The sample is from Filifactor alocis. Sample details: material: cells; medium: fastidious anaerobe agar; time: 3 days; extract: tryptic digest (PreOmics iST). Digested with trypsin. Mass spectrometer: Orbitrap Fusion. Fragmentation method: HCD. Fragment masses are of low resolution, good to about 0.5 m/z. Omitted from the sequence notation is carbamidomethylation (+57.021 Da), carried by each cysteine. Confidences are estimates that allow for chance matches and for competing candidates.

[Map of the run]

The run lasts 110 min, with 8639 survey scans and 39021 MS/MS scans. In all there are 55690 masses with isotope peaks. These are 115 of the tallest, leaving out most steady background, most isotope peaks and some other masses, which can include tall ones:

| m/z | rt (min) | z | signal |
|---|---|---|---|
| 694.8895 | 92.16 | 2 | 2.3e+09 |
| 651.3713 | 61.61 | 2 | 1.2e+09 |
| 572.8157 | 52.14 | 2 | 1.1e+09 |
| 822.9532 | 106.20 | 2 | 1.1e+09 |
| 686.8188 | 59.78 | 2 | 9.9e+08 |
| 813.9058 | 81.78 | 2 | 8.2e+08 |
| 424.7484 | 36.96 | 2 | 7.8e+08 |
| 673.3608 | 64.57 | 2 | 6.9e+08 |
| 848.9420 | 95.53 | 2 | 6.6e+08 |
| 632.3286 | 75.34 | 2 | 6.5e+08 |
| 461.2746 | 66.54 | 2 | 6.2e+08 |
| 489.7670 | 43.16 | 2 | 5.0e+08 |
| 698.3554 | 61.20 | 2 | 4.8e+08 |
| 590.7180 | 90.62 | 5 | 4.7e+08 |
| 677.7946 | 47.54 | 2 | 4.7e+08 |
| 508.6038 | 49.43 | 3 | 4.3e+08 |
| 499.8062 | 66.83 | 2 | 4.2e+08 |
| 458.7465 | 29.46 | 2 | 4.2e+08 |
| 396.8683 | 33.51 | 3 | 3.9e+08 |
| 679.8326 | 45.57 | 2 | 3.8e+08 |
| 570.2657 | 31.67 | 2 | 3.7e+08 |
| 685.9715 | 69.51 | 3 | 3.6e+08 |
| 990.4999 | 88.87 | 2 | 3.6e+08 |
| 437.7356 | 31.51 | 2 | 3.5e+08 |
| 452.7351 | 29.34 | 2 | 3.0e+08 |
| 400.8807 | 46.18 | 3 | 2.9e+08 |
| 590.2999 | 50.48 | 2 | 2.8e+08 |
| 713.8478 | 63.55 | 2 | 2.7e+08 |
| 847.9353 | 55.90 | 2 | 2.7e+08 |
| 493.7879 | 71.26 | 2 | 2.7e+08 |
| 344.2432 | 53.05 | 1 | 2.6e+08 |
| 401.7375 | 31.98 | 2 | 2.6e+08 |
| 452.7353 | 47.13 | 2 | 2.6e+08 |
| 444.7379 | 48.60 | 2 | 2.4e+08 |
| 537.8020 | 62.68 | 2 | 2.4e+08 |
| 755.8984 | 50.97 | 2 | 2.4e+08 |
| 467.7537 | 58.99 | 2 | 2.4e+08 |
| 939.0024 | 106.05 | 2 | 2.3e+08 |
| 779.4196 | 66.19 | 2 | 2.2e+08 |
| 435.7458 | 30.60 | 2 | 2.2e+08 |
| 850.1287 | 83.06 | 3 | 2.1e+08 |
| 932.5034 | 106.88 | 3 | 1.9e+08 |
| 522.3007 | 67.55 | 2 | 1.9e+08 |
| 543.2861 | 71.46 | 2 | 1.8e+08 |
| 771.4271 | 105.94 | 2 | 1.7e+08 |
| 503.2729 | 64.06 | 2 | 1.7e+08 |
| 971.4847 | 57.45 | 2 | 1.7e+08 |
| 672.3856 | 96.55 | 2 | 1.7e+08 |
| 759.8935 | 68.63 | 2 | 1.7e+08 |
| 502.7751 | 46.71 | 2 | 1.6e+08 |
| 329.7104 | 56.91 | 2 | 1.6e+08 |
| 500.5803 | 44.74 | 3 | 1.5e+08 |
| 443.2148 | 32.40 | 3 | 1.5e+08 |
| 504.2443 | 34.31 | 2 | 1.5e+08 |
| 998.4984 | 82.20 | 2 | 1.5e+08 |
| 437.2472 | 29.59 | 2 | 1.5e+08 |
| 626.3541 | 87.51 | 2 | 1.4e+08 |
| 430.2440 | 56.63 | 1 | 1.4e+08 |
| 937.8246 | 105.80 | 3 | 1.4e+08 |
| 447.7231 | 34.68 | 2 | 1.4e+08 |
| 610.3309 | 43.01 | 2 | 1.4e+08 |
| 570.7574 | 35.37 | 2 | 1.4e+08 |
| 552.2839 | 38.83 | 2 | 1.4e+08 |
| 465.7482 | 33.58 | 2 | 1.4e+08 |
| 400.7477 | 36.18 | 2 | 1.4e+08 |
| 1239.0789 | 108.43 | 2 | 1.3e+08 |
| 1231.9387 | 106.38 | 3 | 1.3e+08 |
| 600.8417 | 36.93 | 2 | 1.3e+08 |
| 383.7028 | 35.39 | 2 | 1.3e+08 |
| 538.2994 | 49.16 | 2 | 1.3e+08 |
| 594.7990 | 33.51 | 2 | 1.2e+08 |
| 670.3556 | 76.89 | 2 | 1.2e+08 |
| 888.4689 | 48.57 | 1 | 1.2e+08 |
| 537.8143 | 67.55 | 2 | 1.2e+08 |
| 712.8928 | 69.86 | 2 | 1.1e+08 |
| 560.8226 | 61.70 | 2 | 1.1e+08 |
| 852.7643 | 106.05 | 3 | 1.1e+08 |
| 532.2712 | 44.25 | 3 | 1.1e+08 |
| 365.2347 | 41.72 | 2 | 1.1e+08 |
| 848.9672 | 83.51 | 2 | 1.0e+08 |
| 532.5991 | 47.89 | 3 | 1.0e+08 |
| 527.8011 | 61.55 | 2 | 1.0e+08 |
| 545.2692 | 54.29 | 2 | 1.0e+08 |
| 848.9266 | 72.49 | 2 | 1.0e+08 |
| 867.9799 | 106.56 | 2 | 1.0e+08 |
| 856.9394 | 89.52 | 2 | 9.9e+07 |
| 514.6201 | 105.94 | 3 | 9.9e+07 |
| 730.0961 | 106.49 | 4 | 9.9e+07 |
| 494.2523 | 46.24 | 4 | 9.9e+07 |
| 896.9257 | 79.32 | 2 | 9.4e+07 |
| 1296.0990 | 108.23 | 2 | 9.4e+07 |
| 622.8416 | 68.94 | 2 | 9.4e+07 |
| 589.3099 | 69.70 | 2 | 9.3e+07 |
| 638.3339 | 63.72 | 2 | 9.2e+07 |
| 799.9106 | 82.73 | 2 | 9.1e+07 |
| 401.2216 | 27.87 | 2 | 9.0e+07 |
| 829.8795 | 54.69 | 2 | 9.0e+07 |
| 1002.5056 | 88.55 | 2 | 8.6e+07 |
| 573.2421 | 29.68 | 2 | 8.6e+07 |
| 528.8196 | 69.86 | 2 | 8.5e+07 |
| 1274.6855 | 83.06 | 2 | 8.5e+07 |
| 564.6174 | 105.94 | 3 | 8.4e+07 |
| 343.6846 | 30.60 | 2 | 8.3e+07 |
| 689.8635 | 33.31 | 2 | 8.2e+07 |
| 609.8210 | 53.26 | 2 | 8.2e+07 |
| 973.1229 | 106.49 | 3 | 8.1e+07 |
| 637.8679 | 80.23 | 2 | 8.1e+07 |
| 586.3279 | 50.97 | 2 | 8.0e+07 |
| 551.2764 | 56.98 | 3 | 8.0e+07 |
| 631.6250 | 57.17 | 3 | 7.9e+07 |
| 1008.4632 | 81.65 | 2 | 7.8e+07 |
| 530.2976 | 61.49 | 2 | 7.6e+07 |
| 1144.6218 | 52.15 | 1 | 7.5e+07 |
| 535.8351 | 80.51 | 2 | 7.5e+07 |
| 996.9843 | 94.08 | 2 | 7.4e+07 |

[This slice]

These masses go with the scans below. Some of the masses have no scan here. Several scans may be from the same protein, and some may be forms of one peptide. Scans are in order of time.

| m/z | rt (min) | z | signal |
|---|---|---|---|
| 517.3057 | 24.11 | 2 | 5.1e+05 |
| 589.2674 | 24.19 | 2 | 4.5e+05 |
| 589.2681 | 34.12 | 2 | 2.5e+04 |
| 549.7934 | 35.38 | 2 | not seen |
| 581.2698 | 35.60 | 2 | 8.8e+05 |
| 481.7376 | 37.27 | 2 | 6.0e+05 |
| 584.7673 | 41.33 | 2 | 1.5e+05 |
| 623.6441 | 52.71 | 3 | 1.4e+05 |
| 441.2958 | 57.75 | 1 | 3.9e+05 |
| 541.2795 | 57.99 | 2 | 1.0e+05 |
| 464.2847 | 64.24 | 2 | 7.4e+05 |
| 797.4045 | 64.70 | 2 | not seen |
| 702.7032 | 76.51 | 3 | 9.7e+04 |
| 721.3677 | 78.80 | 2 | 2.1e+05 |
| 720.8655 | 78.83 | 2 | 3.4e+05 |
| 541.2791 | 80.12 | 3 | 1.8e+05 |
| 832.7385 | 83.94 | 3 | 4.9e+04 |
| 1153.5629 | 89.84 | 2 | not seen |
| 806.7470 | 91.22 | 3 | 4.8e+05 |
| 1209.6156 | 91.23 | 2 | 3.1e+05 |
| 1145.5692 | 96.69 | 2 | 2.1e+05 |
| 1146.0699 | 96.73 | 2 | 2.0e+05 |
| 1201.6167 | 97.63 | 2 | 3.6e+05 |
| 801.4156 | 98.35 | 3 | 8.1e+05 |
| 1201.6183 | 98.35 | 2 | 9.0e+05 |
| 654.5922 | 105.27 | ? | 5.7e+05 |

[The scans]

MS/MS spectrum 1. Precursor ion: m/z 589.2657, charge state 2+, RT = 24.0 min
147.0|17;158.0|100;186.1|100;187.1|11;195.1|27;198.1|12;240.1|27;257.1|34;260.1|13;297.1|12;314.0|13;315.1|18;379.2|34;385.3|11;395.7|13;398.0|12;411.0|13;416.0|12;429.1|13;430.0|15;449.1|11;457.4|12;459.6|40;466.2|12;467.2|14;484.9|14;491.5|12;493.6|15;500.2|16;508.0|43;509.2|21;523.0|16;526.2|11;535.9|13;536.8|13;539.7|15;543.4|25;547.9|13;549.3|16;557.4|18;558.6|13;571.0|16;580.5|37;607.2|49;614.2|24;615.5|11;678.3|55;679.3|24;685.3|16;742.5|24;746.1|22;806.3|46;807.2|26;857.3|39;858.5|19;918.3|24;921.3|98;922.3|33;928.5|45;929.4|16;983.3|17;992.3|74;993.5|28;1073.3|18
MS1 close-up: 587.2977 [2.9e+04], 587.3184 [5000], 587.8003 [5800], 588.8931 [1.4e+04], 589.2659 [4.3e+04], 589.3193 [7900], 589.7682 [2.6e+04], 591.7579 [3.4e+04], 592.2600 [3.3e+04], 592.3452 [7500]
Peptide matches:
1) NAADGAAVEGM[+15.9949]R (prob. 99%)
Explained peaks: 379.2 y3, 508.0 y4, 607.2 y5, 678.3 y6, 806.3 y8, 921.3 y9, 992.3 y10, 186.1 b2, 257.1 b3, 429.1 b5, 500.2 b6, 240.1 b3-NH3, 411.0 b5-H2O, 158.0 a2, 580.5 precursor-H2O^2, 679.3 y6+i, 807.2 y8+i, 922.3 y9+i, 993.5 y10+i

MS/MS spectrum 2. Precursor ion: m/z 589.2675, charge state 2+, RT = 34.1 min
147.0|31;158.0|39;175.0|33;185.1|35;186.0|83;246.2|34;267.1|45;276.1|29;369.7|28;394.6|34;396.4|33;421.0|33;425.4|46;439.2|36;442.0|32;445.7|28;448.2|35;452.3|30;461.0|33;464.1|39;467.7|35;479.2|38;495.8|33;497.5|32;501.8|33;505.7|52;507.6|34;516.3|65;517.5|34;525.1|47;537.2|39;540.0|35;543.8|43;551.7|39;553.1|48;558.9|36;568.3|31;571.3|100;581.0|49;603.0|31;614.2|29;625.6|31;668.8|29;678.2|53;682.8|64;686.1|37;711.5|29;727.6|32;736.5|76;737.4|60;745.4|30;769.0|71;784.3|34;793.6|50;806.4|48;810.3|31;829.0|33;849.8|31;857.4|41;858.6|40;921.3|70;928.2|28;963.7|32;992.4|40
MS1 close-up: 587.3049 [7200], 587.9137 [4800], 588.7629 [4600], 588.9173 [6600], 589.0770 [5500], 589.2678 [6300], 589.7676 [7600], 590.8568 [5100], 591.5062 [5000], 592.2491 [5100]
Same precursor as scan 1, but 10 min later. The peaks in common include that scan's b2, y6, y8, y9 and y10.
Peptide matches:
1) NAADGAAVEGM[+15.9949]R (prob. 99%)
Explained peaks: 175.0 y1, 678.2 y6, 806.4 y8, 921.3 y9, 992.4 y10, 186.0 b2, 452.3 y9-H2O^2, 158.0 a2

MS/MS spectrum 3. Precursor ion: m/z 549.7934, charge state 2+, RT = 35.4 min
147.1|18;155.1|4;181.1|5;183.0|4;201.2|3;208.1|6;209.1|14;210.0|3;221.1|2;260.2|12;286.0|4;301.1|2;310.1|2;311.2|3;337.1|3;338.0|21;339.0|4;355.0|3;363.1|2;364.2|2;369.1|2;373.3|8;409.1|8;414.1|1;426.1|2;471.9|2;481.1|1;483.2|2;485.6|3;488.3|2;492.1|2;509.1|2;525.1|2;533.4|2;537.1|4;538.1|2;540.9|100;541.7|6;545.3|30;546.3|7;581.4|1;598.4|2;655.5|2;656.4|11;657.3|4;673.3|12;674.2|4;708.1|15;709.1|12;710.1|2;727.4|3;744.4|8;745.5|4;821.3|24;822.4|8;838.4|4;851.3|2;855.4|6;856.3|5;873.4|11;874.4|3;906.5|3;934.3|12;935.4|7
Peptide matches:
1) QPEAQGDIIK (prob. 99%)
Explained peaks: 147.1 y1, 260.2 y2, 373.3 y3, 488.3 y4, 545.3 y5, 673.3 y6, 744.4 y7, 873.4 y8, 355.0 b3, 426.1 b4, 727.4 y7-NH3, 855.4 y8-H2O, 208.1 b2-H2O, 209.1 b2-NH3, 338.0 b3-NH3, 409.1 b4-NH3, 537.1 b5-NH3, 708.1 b7-H2O, 821.3 b8-H2O, 934.3 b9-H2O, 540.9 precursor-H2O^2, 546.3 y5+i, 674.2 y6+i, 745.5 y7+i, 874.4 y8+i

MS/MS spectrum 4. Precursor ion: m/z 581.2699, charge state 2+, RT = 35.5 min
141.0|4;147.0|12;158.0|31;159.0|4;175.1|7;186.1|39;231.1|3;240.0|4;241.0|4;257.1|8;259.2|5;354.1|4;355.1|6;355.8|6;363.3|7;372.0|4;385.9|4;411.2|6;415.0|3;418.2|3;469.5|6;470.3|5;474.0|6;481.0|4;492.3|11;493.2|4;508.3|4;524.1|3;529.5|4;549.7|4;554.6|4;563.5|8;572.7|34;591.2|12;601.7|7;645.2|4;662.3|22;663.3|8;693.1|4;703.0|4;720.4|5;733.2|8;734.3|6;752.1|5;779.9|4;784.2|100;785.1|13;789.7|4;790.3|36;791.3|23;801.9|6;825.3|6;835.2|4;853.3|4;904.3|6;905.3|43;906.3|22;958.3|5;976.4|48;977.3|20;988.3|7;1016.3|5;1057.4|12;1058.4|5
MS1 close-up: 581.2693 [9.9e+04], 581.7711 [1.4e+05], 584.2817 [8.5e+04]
Against scan 1, the neutral mass is about 15.99 Da lighter. Shared peaks include scan 1's b2 and b3. Moved by the same mass: scan 1's y3 to 363.3, y4 to 492.3, y5 to 591.2, y6 to 662.3, y8 to 790.3.
Peptide matches:
1) NAADGAAVEGMR (prob. 99%)
Explained peaks: 175.1 y1, 363.3 y3, 492.3 y4, 591.2 y5, 662.3 y6, 733.2 y7, 790.3 y8, 905.3 y9, 976.4 y10, 186.1 b2, 257.1 b3, 372.0 b4, 645.2 y6-NH3, 958.3 y10-H2O, 240.0 b3-NH3, 354.1 b4-H2O, 355.1 b4-NH3, 411.2 b5-H2O, 158.0 a2, 572.7 precursor-H2O^2, 493.2 y4+i, 663.3 y6+i, 791.3 y8+i, 906.3 y9+i, 977.3 y10+i

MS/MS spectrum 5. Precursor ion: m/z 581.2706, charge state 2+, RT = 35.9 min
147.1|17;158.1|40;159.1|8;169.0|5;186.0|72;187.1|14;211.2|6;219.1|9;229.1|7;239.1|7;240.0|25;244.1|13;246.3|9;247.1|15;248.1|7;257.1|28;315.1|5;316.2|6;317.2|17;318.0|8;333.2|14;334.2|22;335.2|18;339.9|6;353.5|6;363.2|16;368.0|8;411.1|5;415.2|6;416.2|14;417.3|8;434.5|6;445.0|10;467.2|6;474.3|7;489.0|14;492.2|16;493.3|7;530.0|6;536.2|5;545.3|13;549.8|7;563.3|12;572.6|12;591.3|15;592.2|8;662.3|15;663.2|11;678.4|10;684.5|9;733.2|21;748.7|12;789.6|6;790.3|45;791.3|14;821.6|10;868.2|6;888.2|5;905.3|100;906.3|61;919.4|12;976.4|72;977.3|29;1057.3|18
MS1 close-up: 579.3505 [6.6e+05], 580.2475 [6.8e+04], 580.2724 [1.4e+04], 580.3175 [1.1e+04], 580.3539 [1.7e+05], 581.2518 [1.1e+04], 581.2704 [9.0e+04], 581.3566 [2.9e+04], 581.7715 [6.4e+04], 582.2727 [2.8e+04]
The same precursor as scan 4 and at about the same time. The peaks in common include scan 4's y3, y4, y5, y6, y7, y8, y9 and y10.
Peptide matches:
1) NAADGAAVEGMR (prob. 99%)
Explained peaks: 363.2 y3, 492.2 y4, 591.3 y5, 662.3 y6, 733.2 y7, 790.3 y8, 905.3 y9, 976.4 y10, 489.0 y10^2, 186.0 b2, 257.1 b3, 474.3 y4-H2O, 169.0 b2-NH3, 239.1 b3-H2O, 240.0 b3-NH3, 411.1 b5-H2O, 158.1 a2, 229.1 a3, 493.3 y4+i, 791.3 y8+i, 906.3 y9+i, 977.3 y10+i

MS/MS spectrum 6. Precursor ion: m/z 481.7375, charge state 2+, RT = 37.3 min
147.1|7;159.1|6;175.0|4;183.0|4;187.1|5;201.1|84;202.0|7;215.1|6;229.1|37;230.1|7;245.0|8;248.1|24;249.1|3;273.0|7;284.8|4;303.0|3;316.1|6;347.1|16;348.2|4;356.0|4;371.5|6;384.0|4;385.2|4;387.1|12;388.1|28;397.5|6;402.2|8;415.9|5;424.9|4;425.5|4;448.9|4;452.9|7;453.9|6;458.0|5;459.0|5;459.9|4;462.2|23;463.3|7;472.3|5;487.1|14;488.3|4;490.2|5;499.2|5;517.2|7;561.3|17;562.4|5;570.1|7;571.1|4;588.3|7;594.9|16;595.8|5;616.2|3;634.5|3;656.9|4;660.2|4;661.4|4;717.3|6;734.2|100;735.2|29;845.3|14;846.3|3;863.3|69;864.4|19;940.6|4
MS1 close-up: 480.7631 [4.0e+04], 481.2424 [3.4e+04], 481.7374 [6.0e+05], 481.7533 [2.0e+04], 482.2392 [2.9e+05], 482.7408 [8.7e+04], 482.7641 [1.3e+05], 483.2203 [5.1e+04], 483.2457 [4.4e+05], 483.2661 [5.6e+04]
Peptide matches: none found

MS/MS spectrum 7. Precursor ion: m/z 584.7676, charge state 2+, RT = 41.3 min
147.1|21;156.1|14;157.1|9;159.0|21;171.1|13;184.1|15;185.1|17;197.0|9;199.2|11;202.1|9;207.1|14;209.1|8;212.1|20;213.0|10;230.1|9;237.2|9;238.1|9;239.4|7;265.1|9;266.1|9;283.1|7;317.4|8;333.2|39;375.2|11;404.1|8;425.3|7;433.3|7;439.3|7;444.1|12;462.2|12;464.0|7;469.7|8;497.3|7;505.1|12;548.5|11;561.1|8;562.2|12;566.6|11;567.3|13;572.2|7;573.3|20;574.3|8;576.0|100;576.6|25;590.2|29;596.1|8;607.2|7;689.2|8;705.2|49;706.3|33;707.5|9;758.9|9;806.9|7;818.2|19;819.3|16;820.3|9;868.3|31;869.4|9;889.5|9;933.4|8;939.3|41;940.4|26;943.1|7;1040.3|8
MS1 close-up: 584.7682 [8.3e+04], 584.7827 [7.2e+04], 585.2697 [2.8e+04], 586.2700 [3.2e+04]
Peptide matches:
1) QTAYDQEWK (prob. 99%)
Explained peaks: 147.1 y1, 333.2 y2, 462.2 y3, 590.2 y4, 705.2 y5, 868.3 y6, 939.3 y7, 1040.3 y8, 230.1 b2, 464.0 b4, 444.1 y3-H2O, 572.2 y4-H2O, 212.1 b2-H2O, 283.1 b3-H2O, 561.1 b5-H2O, 562.2 b5-NH3, 689.2 b6-H2O, 818.2 b7-H2O, 202.1 a2, 576.0 precursor-H2O^2, 159.0 immonium W, 869.4 y6+i, 940.4 y7+i

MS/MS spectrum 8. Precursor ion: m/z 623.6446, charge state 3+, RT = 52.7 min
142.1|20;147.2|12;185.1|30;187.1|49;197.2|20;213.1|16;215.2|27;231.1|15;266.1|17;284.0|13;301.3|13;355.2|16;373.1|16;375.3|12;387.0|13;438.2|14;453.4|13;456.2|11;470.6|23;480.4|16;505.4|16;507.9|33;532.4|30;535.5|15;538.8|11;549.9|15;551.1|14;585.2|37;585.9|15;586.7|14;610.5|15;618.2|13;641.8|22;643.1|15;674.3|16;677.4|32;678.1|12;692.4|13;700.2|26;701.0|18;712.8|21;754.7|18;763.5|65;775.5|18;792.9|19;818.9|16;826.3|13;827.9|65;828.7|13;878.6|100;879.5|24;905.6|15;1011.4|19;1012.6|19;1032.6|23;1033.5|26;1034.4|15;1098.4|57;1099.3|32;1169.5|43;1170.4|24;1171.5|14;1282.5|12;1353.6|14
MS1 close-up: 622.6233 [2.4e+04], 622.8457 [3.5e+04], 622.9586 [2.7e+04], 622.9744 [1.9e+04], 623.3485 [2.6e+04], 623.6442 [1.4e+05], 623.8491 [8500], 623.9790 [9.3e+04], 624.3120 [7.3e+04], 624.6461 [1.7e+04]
Peptide matches:
1) ITETAALASANYMGRGDK (prob. 99%)
Explained peaks: 147.2 y1, 532.4 y5, 826.3 y7, 1011.4 y9, 1098.4 y10, 549.9 y10^2, 1169.5 y11, 585.2 y11^2, 1282.5 y12, 641.8 y12^2, 1353.6 y13, 677.4 y13^2, 712.8 y14^2, 763.5 y15^2, 827.9 y16^2, 878.6 y17^2, 215.2 b2, 187.1 a2, 1099.3 y10+i, 1170.4 y11+i

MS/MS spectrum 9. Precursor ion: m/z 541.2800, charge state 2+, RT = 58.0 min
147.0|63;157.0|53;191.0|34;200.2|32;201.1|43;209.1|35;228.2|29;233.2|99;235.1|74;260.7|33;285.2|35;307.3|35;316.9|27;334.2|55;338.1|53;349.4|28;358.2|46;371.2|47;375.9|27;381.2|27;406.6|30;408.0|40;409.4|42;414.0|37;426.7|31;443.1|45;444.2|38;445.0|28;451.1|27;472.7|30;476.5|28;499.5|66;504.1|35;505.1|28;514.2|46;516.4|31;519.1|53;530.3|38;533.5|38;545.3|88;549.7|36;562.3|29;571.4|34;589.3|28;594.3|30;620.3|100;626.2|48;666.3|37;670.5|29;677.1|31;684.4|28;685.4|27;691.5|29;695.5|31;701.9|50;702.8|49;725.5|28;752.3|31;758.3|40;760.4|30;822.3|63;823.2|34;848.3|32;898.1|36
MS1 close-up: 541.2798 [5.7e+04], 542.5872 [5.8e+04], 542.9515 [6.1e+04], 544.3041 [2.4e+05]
Against scan 3, the neutral mass is about 17.03 Da lighter. Recurring here: that scan's y1 and y5. Shifted by that mass: that scan's b3 to 338.1.
Peptide matches:
1) [-17.0265]-QPEAQGDIIK (prob. 95%)
Explained peaks: 147.0 y1, 545.3 y5, 209.1 b2, 338.1 b3, 594.3 b6, 822.3 b8, 191.0 b2-H2O, 381.2 a4, 823.2 b8+i

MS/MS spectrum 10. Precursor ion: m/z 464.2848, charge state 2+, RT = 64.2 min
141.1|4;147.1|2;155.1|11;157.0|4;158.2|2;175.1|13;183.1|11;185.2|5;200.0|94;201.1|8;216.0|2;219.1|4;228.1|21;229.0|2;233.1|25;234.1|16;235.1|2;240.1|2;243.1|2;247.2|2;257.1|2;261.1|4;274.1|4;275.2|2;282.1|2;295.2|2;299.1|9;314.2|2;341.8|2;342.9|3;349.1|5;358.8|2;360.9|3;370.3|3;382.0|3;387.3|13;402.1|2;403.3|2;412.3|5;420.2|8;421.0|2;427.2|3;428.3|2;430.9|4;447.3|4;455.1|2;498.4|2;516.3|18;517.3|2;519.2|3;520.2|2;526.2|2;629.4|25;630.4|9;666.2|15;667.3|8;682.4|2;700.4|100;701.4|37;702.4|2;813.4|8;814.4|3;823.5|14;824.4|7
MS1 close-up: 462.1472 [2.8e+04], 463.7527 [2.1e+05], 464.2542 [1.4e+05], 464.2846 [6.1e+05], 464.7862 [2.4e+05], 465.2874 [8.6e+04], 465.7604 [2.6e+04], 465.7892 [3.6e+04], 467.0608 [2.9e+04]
Peptide matches:
1) NIALELVR (prob. 99%)
Explained peaks: 175.1 y1, 274.1 y2, 387.3 y3, 516.3 y4, 629.4 y5, 700.4 y6, 813.4 y7, 228.1 b2, 299.1 b3, 412.3 b4, 157.0 y1-H2O, 370.3 y3-NH3, 200.0 a2, 517.3 y4+i, 630.4 y5+i, 701.4 y6+i, 814.4 y7+i

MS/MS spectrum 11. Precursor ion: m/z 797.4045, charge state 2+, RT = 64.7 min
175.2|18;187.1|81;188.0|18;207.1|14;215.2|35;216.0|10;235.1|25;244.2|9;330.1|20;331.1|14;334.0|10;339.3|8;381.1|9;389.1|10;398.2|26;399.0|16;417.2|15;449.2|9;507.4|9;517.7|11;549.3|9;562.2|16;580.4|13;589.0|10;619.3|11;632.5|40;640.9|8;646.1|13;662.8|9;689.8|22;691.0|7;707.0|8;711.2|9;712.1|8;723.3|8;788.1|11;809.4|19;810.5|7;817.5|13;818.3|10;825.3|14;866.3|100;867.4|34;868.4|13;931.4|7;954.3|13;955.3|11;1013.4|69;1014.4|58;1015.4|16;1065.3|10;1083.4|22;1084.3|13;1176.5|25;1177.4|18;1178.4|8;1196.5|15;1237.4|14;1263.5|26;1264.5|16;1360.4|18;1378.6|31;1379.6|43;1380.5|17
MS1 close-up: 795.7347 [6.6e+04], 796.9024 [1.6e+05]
Peptide matches: unknown

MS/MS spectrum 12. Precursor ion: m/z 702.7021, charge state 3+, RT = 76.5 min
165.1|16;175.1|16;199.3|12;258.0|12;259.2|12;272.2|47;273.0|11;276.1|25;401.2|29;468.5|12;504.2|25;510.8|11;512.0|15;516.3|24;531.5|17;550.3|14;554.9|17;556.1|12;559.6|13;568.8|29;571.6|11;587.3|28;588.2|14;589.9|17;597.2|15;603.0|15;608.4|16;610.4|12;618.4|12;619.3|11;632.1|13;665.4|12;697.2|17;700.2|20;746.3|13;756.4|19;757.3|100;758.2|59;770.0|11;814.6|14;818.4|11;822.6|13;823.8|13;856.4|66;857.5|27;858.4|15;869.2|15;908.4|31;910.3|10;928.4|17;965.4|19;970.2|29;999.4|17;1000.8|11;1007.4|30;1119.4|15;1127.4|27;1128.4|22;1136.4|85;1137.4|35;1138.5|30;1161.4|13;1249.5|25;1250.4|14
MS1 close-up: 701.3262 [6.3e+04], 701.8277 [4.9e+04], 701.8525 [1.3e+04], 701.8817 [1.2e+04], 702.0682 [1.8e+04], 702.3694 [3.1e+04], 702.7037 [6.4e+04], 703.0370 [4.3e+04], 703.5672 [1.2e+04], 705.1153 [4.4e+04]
Peptide matches: not identified

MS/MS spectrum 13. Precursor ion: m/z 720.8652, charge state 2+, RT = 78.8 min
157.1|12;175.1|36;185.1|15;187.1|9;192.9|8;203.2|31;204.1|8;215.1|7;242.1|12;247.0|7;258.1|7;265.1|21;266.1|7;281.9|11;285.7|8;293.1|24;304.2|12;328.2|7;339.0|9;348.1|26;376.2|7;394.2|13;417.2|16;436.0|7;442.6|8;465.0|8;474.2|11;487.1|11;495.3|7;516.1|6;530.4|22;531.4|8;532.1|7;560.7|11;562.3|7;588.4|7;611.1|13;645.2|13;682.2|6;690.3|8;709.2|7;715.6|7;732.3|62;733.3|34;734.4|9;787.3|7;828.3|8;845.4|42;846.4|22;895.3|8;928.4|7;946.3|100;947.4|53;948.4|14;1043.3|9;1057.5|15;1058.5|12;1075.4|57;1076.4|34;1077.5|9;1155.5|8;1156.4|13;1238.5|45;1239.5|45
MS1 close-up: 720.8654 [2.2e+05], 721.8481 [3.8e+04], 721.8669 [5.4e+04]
Peptide matches:
1) TTYETLSDLIER (prob. 99%)
Explained peaks: 304.2 y2, 417.2 y3, 530.4 y4, 645.2 y5, 732.3 y6, 845.4 y7, 946.3 y8, 474.2 y8^2, 1075.4 y9, 1238.5 y10, 203.2 b2, 495.3 b4, 709.2 b6, 157.1 y1-H2O, 828.3 y7-NH3, 928.4 y8-H2O, 1057.5 y9-H2O, 185.1 b2-H2O, 348.1 b3-H2O, 175.1 y1 or a2, 531.4 y4+i, 733.3 y6+i, 846.4 y7+i, 947.4 y8+i, 1076.4 y9+i

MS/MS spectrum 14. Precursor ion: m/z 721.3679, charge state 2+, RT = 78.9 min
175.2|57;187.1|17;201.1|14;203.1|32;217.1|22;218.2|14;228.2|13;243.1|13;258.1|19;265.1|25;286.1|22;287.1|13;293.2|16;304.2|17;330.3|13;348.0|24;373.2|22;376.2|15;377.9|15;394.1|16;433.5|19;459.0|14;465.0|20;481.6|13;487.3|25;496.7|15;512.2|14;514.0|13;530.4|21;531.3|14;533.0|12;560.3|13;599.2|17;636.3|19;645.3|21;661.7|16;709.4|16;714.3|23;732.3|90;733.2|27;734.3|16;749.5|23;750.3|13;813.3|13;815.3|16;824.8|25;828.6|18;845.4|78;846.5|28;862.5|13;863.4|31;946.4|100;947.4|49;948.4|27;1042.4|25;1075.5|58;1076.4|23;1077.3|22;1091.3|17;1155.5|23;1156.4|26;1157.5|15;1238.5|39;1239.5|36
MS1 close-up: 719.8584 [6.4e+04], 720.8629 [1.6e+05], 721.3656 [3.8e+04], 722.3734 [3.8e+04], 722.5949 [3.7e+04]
Peptide matches:
1) TTYETLSDLIER with an M+1 precursor (prob. 99%)
Explained peaks: 175.2 y1, 304.2 y2, 530.4 y4, 645.3 y5, 732.3 y6, 845.4 y7, 946.4 y8, 1075.5 y9, 1238.5 y10, 203.1 b2, 709.4 b6, 286.1 y2-H2O, 512.2 y4-H2O, 714.3 y6-H2O, 348.0 b3-H2O, 733.2 y6+i, 846.5 y7+i, 947.4 y8+i, 1076.4 y9+i, 1239.5 y10+i

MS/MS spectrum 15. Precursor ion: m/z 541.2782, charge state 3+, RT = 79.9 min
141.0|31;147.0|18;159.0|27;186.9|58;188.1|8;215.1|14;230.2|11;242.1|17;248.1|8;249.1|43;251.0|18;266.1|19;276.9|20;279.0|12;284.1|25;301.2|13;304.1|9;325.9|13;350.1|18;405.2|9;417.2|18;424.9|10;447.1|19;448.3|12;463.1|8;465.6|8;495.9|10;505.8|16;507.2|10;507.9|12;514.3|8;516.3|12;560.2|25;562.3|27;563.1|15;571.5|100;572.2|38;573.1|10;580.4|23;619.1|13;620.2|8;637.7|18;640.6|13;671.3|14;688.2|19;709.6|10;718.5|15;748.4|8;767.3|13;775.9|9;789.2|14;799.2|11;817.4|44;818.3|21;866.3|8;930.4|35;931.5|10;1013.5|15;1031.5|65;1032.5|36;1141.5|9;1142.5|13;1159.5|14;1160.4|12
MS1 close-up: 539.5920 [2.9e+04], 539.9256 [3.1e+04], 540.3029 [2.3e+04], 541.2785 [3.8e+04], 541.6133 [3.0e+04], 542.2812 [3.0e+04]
Peptide matches:
1) ADYIQTLEQLYHK (prob. 99%)
Explained peaks: 147.0 y1, 284.1 y2, 447.1 y3, 560.2 y4, 688.2 y5, 817.4 y6, 930.4 y7, 465.6 y7^2, 1031.5 y8, 516.3 y8^2, 1159.5 y9, 580.4 y9^2, 718.5 y11^2, 775.9 y12^2, 186.9 b2, 350.1 b3, 463.1 b4, 266.1 y2-H2O, 671.3 y5-NH3, 1013.5 y8-H2O, 1142.5 y9-NH3, 571.5 y9-H2O^2, 159.0 a2, 818.3 y6+i, 931.5 y7+i, 1032.5 y8+i, 1160.4 y9+i

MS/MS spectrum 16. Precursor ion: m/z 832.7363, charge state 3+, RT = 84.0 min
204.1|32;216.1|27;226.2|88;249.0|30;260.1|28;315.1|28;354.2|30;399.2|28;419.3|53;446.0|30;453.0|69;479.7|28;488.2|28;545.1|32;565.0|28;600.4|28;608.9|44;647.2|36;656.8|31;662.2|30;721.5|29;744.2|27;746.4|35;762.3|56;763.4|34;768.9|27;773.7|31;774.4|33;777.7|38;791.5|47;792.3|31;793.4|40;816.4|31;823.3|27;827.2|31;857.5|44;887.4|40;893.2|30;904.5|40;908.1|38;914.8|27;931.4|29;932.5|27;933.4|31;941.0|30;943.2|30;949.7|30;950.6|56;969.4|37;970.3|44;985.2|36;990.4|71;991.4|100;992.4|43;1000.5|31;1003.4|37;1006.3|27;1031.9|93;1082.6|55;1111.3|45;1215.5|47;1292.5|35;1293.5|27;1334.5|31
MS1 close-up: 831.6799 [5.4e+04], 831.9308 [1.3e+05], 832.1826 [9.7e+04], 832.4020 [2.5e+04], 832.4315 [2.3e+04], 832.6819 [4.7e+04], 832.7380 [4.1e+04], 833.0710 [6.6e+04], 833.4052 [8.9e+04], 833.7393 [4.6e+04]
Peptide matches:
1) QNDSAQFLAEVDSSQIETISQGK with an M+1 precursor (prob. 90%)
Explained peaks: 204.1 y2, 419.3 y4, 762.3 y7, 1003.4 y9, 647.2 y12^2, 990.4 y18^2, 791.5 b7, 904.5 b8, 1082.6 b20^2, 315.1 y3-NH3, 488.2 a5 or b9^2, 763.4 y7+i

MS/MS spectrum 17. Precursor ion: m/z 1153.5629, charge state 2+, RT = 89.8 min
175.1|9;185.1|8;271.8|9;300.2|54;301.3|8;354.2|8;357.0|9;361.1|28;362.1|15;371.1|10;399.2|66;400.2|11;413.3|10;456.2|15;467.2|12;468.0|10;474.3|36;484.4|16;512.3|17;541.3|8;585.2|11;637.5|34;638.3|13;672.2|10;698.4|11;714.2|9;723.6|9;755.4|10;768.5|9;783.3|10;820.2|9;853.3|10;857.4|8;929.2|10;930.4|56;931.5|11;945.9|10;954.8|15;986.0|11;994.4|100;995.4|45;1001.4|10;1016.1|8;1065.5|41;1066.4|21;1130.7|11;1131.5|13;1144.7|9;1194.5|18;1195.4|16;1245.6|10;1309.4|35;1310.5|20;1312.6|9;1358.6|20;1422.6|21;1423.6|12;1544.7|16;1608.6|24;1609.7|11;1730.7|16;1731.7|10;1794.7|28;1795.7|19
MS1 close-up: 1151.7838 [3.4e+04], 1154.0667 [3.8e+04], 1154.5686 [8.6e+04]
Peptide matches:
1) GEIVIGEGELDEAPM[+15.9949]LYIGER (prob. 99%)
Explained peaks: 175.1 y1, 361.1 y3, 474.3 y4, 637.5 y5, 994.4 y8, 1065.5 y9, 1194.5 y10, 1309.4 y11, 1422.6 y12, 1608.6 y14, 1794.7 y16, 954.8 y17^2, 300.2 b3, 399.2 b4, 512.3 b5, 698.4 b7, 755.4 b8, 1312.6 b13, 456.2 y4-H2O, 371.1 a4, 541.3 a6, 1144.7 precursor-H2O^2, 400.2 b4+i, 638.3 y5+i, 995.4 y8+i, 1066.4 y9+i, 1195.4 y10+i, 1310.5 y11+i, 1423.6 y12+i, 1609.7 y14+i, 1795.7 y16+i

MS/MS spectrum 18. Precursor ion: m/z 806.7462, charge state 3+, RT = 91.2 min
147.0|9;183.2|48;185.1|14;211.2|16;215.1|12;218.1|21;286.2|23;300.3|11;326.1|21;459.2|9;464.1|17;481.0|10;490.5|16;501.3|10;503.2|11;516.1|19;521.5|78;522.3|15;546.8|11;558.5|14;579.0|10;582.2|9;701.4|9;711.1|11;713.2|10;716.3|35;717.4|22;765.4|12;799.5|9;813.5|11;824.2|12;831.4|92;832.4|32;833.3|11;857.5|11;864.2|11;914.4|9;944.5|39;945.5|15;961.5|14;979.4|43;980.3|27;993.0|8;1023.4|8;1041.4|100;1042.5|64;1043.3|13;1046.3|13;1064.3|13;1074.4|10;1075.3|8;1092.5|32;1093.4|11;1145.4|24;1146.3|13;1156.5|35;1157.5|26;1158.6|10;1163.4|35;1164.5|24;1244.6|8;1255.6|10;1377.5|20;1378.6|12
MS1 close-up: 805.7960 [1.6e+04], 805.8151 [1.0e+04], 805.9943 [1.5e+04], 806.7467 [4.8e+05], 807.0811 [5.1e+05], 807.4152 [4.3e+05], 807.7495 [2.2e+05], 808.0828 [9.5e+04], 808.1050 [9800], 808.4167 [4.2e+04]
Peptide matches:
1) VGSGYGPM[+15.9949]VDIAVDPIDGTNLIAK (prob. 99%)
Explained peaks: 147.0 y1, 218.1 y2, 716.3 y7, 831.4 y8, 944.5 y9, 1041.4 y10, 521.5 y10^2, 1156.5 y11, 579.0 y11^2, 1255.6 y12, 464.1 b5, 864.2 b9, 979.4 b10, 1092.5 b11, 1163.4 b12, 582.2 b12^2, 1377.5 b14, 503.2 b6-H2O, 1074.4 b11-H2O, 832.4 y8+i, 945.5 y9+i, 980.3 b10+i, 1042.5 y10+i, 1075.3 b11-H2O+i, 1093.4 b11+i, 1157.5 y11+i, 1164.5 b12+i, 1378.6 b14+i

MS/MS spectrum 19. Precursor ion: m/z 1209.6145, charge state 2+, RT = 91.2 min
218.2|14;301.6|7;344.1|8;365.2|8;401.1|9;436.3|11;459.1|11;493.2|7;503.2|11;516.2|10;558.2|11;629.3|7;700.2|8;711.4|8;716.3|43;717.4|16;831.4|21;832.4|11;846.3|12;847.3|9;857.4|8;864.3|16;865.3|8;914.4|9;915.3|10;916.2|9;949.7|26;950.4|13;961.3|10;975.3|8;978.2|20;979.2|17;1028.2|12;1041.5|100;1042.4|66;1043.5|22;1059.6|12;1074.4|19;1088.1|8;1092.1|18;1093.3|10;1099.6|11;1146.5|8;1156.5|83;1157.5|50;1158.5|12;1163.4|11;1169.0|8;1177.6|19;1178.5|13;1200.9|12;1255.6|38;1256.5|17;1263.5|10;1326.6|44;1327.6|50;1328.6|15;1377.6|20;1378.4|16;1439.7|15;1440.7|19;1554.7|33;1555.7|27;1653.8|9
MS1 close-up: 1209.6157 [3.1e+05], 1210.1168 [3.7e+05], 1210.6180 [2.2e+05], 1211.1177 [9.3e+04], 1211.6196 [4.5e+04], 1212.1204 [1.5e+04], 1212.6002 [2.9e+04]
The same neutral mass as scan 18, at another charge and at about the same time. The peaks in common include scan 18's b12, b14, y2, y7, y8, y10, y11 and y12.
Peptide matches:
1) VGSGYGPM[+15.9949]VDIAVDPIDGTNLIAK (prob. 99%)
Explained peaks: 218.2 y2, 558.2 y5, 716.3 y7, 831.4 y8, 1041.5 y10, 1156.5 y11, 1255.6 y12, 1326.6 y13, 1439.7 y14, 1554.7 y15, 1653.8 y16, 949.7 y18^2, 978.2 y19^2, 1059.6 y20^2, 1088.1 y21^2, 864.3 b9, 1163.4 b12, 1377.6 b14, 711.4 y14-H2O^2, 503.2 b6-H2O, 846.3 b9-H2O, 961.3 b10-H2O, 1074.4 b11-H2O, 1146.5 b12-NH3, 493.2 a6, 717.4 y7+i, 832.4 y8+i, 865.3 b9+i, 1042.4 y10+i, 1157.5 y11+i, 1256.5 y12+i, 1378.4 b14+i, 1555.7 y15+i

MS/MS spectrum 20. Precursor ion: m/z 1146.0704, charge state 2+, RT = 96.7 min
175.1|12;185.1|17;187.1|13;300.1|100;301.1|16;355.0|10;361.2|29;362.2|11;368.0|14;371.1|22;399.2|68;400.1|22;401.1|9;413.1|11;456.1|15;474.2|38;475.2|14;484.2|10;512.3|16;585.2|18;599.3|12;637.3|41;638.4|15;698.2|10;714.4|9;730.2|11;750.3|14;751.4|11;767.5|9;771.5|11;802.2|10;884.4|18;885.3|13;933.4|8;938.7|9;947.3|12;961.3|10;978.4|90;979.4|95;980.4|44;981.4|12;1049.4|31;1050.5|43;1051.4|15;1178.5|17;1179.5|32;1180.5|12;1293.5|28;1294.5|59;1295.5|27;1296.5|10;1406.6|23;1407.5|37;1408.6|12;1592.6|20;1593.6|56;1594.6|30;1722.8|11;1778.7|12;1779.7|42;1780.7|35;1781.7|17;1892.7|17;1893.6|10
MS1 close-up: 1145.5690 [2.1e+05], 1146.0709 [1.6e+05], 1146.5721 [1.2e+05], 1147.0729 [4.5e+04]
Peptide matches:
1) GEIVIGEGELDEAPMLYIGER with an M+1 precursor (prob. 99%)
Explained peaks: 175.1 y1, 361.2 y3, 474.2 y4, 637.3 y5, 750.3 y6, 978.4 y8, 1049.4 y9, 1178.5 y10, 1293.5 y11, 1406.6 y12, 1592.6 y14, 1778.7 y16, 187.1 b2, 300.1 b3, 399.2 b4, 512.3 b5, 698.2 b7, 884.4 b9, 456.1 y4-H2O, 961.3 y8-NH3, 979.4 b10-H2O, 1294.5 b13-H2O, 371.1 a4, 484.2 a5, 400.1 b4+i, 475.2 y4+i, 638.4 y5+i, 980.4 b10-H2O+i, 1295.5 b13-H2O+i

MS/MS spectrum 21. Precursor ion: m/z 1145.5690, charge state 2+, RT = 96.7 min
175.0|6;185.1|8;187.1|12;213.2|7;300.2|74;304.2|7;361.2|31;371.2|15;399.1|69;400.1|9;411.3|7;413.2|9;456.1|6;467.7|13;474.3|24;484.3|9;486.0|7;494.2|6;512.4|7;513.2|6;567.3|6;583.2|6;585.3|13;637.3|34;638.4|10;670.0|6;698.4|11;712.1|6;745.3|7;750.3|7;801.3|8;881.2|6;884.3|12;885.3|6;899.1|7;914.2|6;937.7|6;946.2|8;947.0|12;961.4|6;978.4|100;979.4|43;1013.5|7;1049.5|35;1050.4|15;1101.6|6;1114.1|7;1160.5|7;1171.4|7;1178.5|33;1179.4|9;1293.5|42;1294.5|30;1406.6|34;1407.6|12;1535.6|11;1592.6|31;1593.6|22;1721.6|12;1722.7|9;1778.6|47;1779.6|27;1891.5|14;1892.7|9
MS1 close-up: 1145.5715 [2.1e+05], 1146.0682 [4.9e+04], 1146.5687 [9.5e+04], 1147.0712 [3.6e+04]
Against scan 17, the neutral mass is about 15.99 Da lighter. Recurring here: that scan's b3, b4, b5, b7, y1, y3, y4 and y5. Shifted by that mass: scan 17's y8 to 978.4, y9 to 1049.5, y10 to 1178.5, y11 to 1293.5, y12 to 1406.6.
Peptide matches:
1) GEIVIGEGELDEAPMLYIGER (prob. 99%)
Explained peaks: 175.0 y1, 304.2 y2, 361.2 y3, 474.3 y4, 637.3 y5, 750.3 y6, 978.4 y8, 1049.5 y9, 1178.5 y10, 1293.5 y11, 1406.6 y12, 1535.6 y13, 1592.6 y14, 1721.6 y15, 1778.6 y16, 1891.5 y17, 946.2 y17^2, 187.1 b2, 300.2 b3, 399.1 b4, 512.4 b5, 698.4 b7, 884.3 b9, 456.1 y4-H2O, 961.4 y8-NH3, 1160.5 y10-H2O, 494.2 b5-H2O, 371.2 a4, 484.3 a5, 400.1 b4+i, 638.4 y5+i, 885.3 b9+i, 979.4 y8+i, 1050.4 y9+i, 1179.4 y10+i, 1407.6 y12+i, 1593.6 y14+i, 1722.7 y15+i, 1779.6 y16+i, 1892.7 y17+i

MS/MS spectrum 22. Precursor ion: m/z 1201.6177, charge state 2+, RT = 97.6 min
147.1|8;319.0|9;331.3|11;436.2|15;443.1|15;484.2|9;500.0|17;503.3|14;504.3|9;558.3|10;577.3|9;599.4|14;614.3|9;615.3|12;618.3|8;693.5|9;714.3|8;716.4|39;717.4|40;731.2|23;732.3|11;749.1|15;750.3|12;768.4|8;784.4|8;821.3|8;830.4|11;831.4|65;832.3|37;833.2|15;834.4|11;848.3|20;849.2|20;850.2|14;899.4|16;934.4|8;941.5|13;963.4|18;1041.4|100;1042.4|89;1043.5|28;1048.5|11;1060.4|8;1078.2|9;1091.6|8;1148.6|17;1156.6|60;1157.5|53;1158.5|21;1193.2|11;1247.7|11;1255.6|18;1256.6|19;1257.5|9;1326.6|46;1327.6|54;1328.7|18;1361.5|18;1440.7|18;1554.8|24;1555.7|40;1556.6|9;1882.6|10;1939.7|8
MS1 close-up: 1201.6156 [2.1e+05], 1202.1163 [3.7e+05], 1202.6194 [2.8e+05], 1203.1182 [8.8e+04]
Against scan 19, the neutral mass is about 15.99 Da lighter. Recurring here: scan 19's y5, y7, y8, y10, y11, y12, y13 and y15. Moved by the same mass, divided by the ion's charge: that scan's b9 to 848.3, b14 to 1361.5, y18^2 to 941.5.
Peptide matches:
1) VGSGYGPMVDIAVDPIDGTNLIAK (prob. 99%)
Explained peaks: 147.1 y1, 331.3 y3, 558.3 y5, 716.4 y7, 831.4 y8, 1041.4 y10, 1156.6 y11, 1255.6 y12, 1326.6 y13, 1554.8 y15, 941.5 y18^2, 618.3 b7, 749.1 b8, 848.3 b9, 963.4 b10, 1361.5 b14, 503.3 b6-H2O, 731.2 b8-H2O, 830.4 b9-H2O, 1440.7 b15-H2O, 436.2 a5, 1048.5 a11, 732.3 b8-H2O+i, 832.3 y8+i, 1157.5 y11+i

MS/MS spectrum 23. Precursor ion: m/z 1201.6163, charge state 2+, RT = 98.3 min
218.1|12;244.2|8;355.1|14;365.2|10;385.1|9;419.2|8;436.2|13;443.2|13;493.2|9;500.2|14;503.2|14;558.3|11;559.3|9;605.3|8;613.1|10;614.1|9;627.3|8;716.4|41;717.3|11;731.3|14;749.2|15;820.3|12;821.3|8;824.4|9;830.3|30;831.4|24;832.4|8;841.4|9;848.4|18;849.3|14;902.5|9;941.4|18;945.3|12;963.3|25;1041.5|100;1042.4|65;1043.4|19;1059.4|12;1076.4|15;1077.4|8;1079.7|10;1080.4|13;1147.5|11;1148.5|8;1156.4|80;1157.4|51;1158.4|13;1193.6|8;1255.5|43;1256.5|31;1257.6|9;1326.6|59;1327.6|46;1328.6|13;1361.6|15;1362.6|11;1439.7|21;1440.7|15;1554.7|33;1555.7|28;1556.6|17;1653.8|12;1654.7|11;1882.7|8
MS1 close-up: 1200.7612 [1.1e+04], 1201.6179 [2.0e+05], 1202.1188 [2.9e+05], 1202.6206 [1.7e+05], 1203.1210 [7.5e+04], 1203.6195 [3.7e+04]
The same precursor as scan 22. Recurring here: scan 22's y7, y8, y10, y11, y12, y13, y15 and y18^2.
Peptide matches:
1) VGSGYGPMVDIAVDPIDGTNLIAK (prob. 99%)
Explained peaks: 218.1 y2, 558.3 y5, 716.4 y7, 831.4 y8, 1041.5 y10, 1156.4 y11, 1255.5 y12, 1326.6 y13, 1439.7 y14, 1554.7 y15, 1653.8 y16, 941.4 y18^2, 1080.4 y21^2, 244.2 b3, 749.2 b8, 848.4 b9, 963.3 b10, 1076.4 b11, 1147.5 b12, 1361.6 b14, 503.2 b6-H2O, 731.3 b8-H2O, 830.3 b9-H2O, 945.3 b10-H2O, 1059.4 b11-NH3, 436.2 a5, 493.2 a6, 820.3 a9, 717.3 y7+i, 832.4 y8+i, 1042.4 y10+i, 1077.4 b11+i, 1148.5 b12+i, 1157.4 y11+i, 1256.5 y12+i, 1327.6 y13+i, 1362.6 b14+i, 1440.7 y14+i, 1555.7 y15+i, 1654.7 y16+i

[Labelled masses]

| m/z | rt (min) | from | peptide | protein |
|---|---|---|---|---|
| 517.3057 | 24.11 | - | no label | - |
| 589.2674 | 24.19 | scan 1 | NAADGAAVEGM[+15.9949]R | glpX |
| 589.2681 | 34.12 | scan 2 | NAADGAAVEGM[+15.9949]R | glpX |
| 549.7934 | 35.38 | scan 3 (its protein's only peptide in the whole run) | QPEAQGDIIK | atpE (rests on one peptide) |
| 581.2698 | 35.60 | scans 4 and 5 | NAADGAAVEGMR | glpX |
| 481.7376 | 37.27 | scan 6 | no label | - |
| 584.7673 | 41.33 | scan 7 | QTAYDQEWK | Haloacid dehalogenase-like hydrolase (D6GTZ8) |
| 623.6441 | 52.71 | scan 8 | ITETAALASANYMGRGDK | glpX |
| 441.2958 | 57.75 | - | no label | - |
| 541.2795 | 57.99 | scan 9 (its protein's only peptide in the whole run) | [-17.0265]-QPEAQGDIIK | atpE (rests on one peptide) |
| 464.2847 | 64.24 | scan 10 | NIALELVR | glpX |
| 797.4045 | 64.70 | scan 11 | no label | - |
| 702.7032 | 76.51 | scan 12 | no label | - |
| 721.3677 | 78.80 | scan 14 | TTYETLSDLIER with an M+1 precursor | Haloacid dehalogenase-like hydrolase (D6GTZ8) |
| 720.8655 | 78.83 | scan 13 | TTYETLSDLIER | Haloacid dehalogenase-like hydrolase (D6GTZ8) |
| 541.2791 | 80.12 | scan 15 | ADYIQTLEQLYHK | Haloacid dehalogenase-like hydrolase (D6GTZ8) |
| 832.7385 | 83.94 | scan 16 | QNDSAQFLAEVDSSQIETISQGK with an M+1 precursor | Haloacid dehalogenase-like hydrolase (D6GTZ8) |
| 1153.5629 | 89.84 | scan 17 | GEIVIGEGELDEAPM[+15.9949]LYIGER | glpX |
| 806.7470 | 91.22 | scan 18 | VGSGYGPM[+15.9949]VDIAVDPIDGTNLIAK | glpX |
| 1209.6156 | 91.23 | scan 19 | VGSGYGPM[+15.9949]VDIAVDPIDGTNLIAK | glpX |
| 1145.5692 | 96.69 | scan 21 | GEIVIGEGELDEAPMLYIGER | glpX |
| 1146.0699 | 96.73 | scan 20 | GEIVIGEGELDEAPMLYIGER with an M+1 precursor | glpX |
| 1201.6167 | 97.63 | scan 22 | VGSGYGPMVDIAVDPIDGTNLIAK | glpX |
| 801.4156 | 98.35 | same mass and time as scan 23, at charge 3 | VGSGYGPMVDIAVDPIDGTNLIAK | glpX |
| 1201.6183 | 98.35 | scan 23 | VGSGYGPMVDIAVDPIDGTNLIAK | glpX |
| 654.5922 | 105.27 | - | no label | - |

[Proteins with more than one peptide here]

- Scans 1, 2, 4, 5, 8, 10, 17, 18, 19, 20, 21, 22 and 23: 5 peptides of Fructose-1,6-bisphosphatase (glpX, D6GTZ3). These scans cover residues 4-41 and 51-95 of its 327 residues.
- Scans 7, 13, 14, 15 and 16: 4 peptides of Haloacid dehalogenase-like hydrolase (HMPREF0389_01588, D6GTZ8). These scans cover residues 10-21, 105-113 and 251-286 of its 353 residues.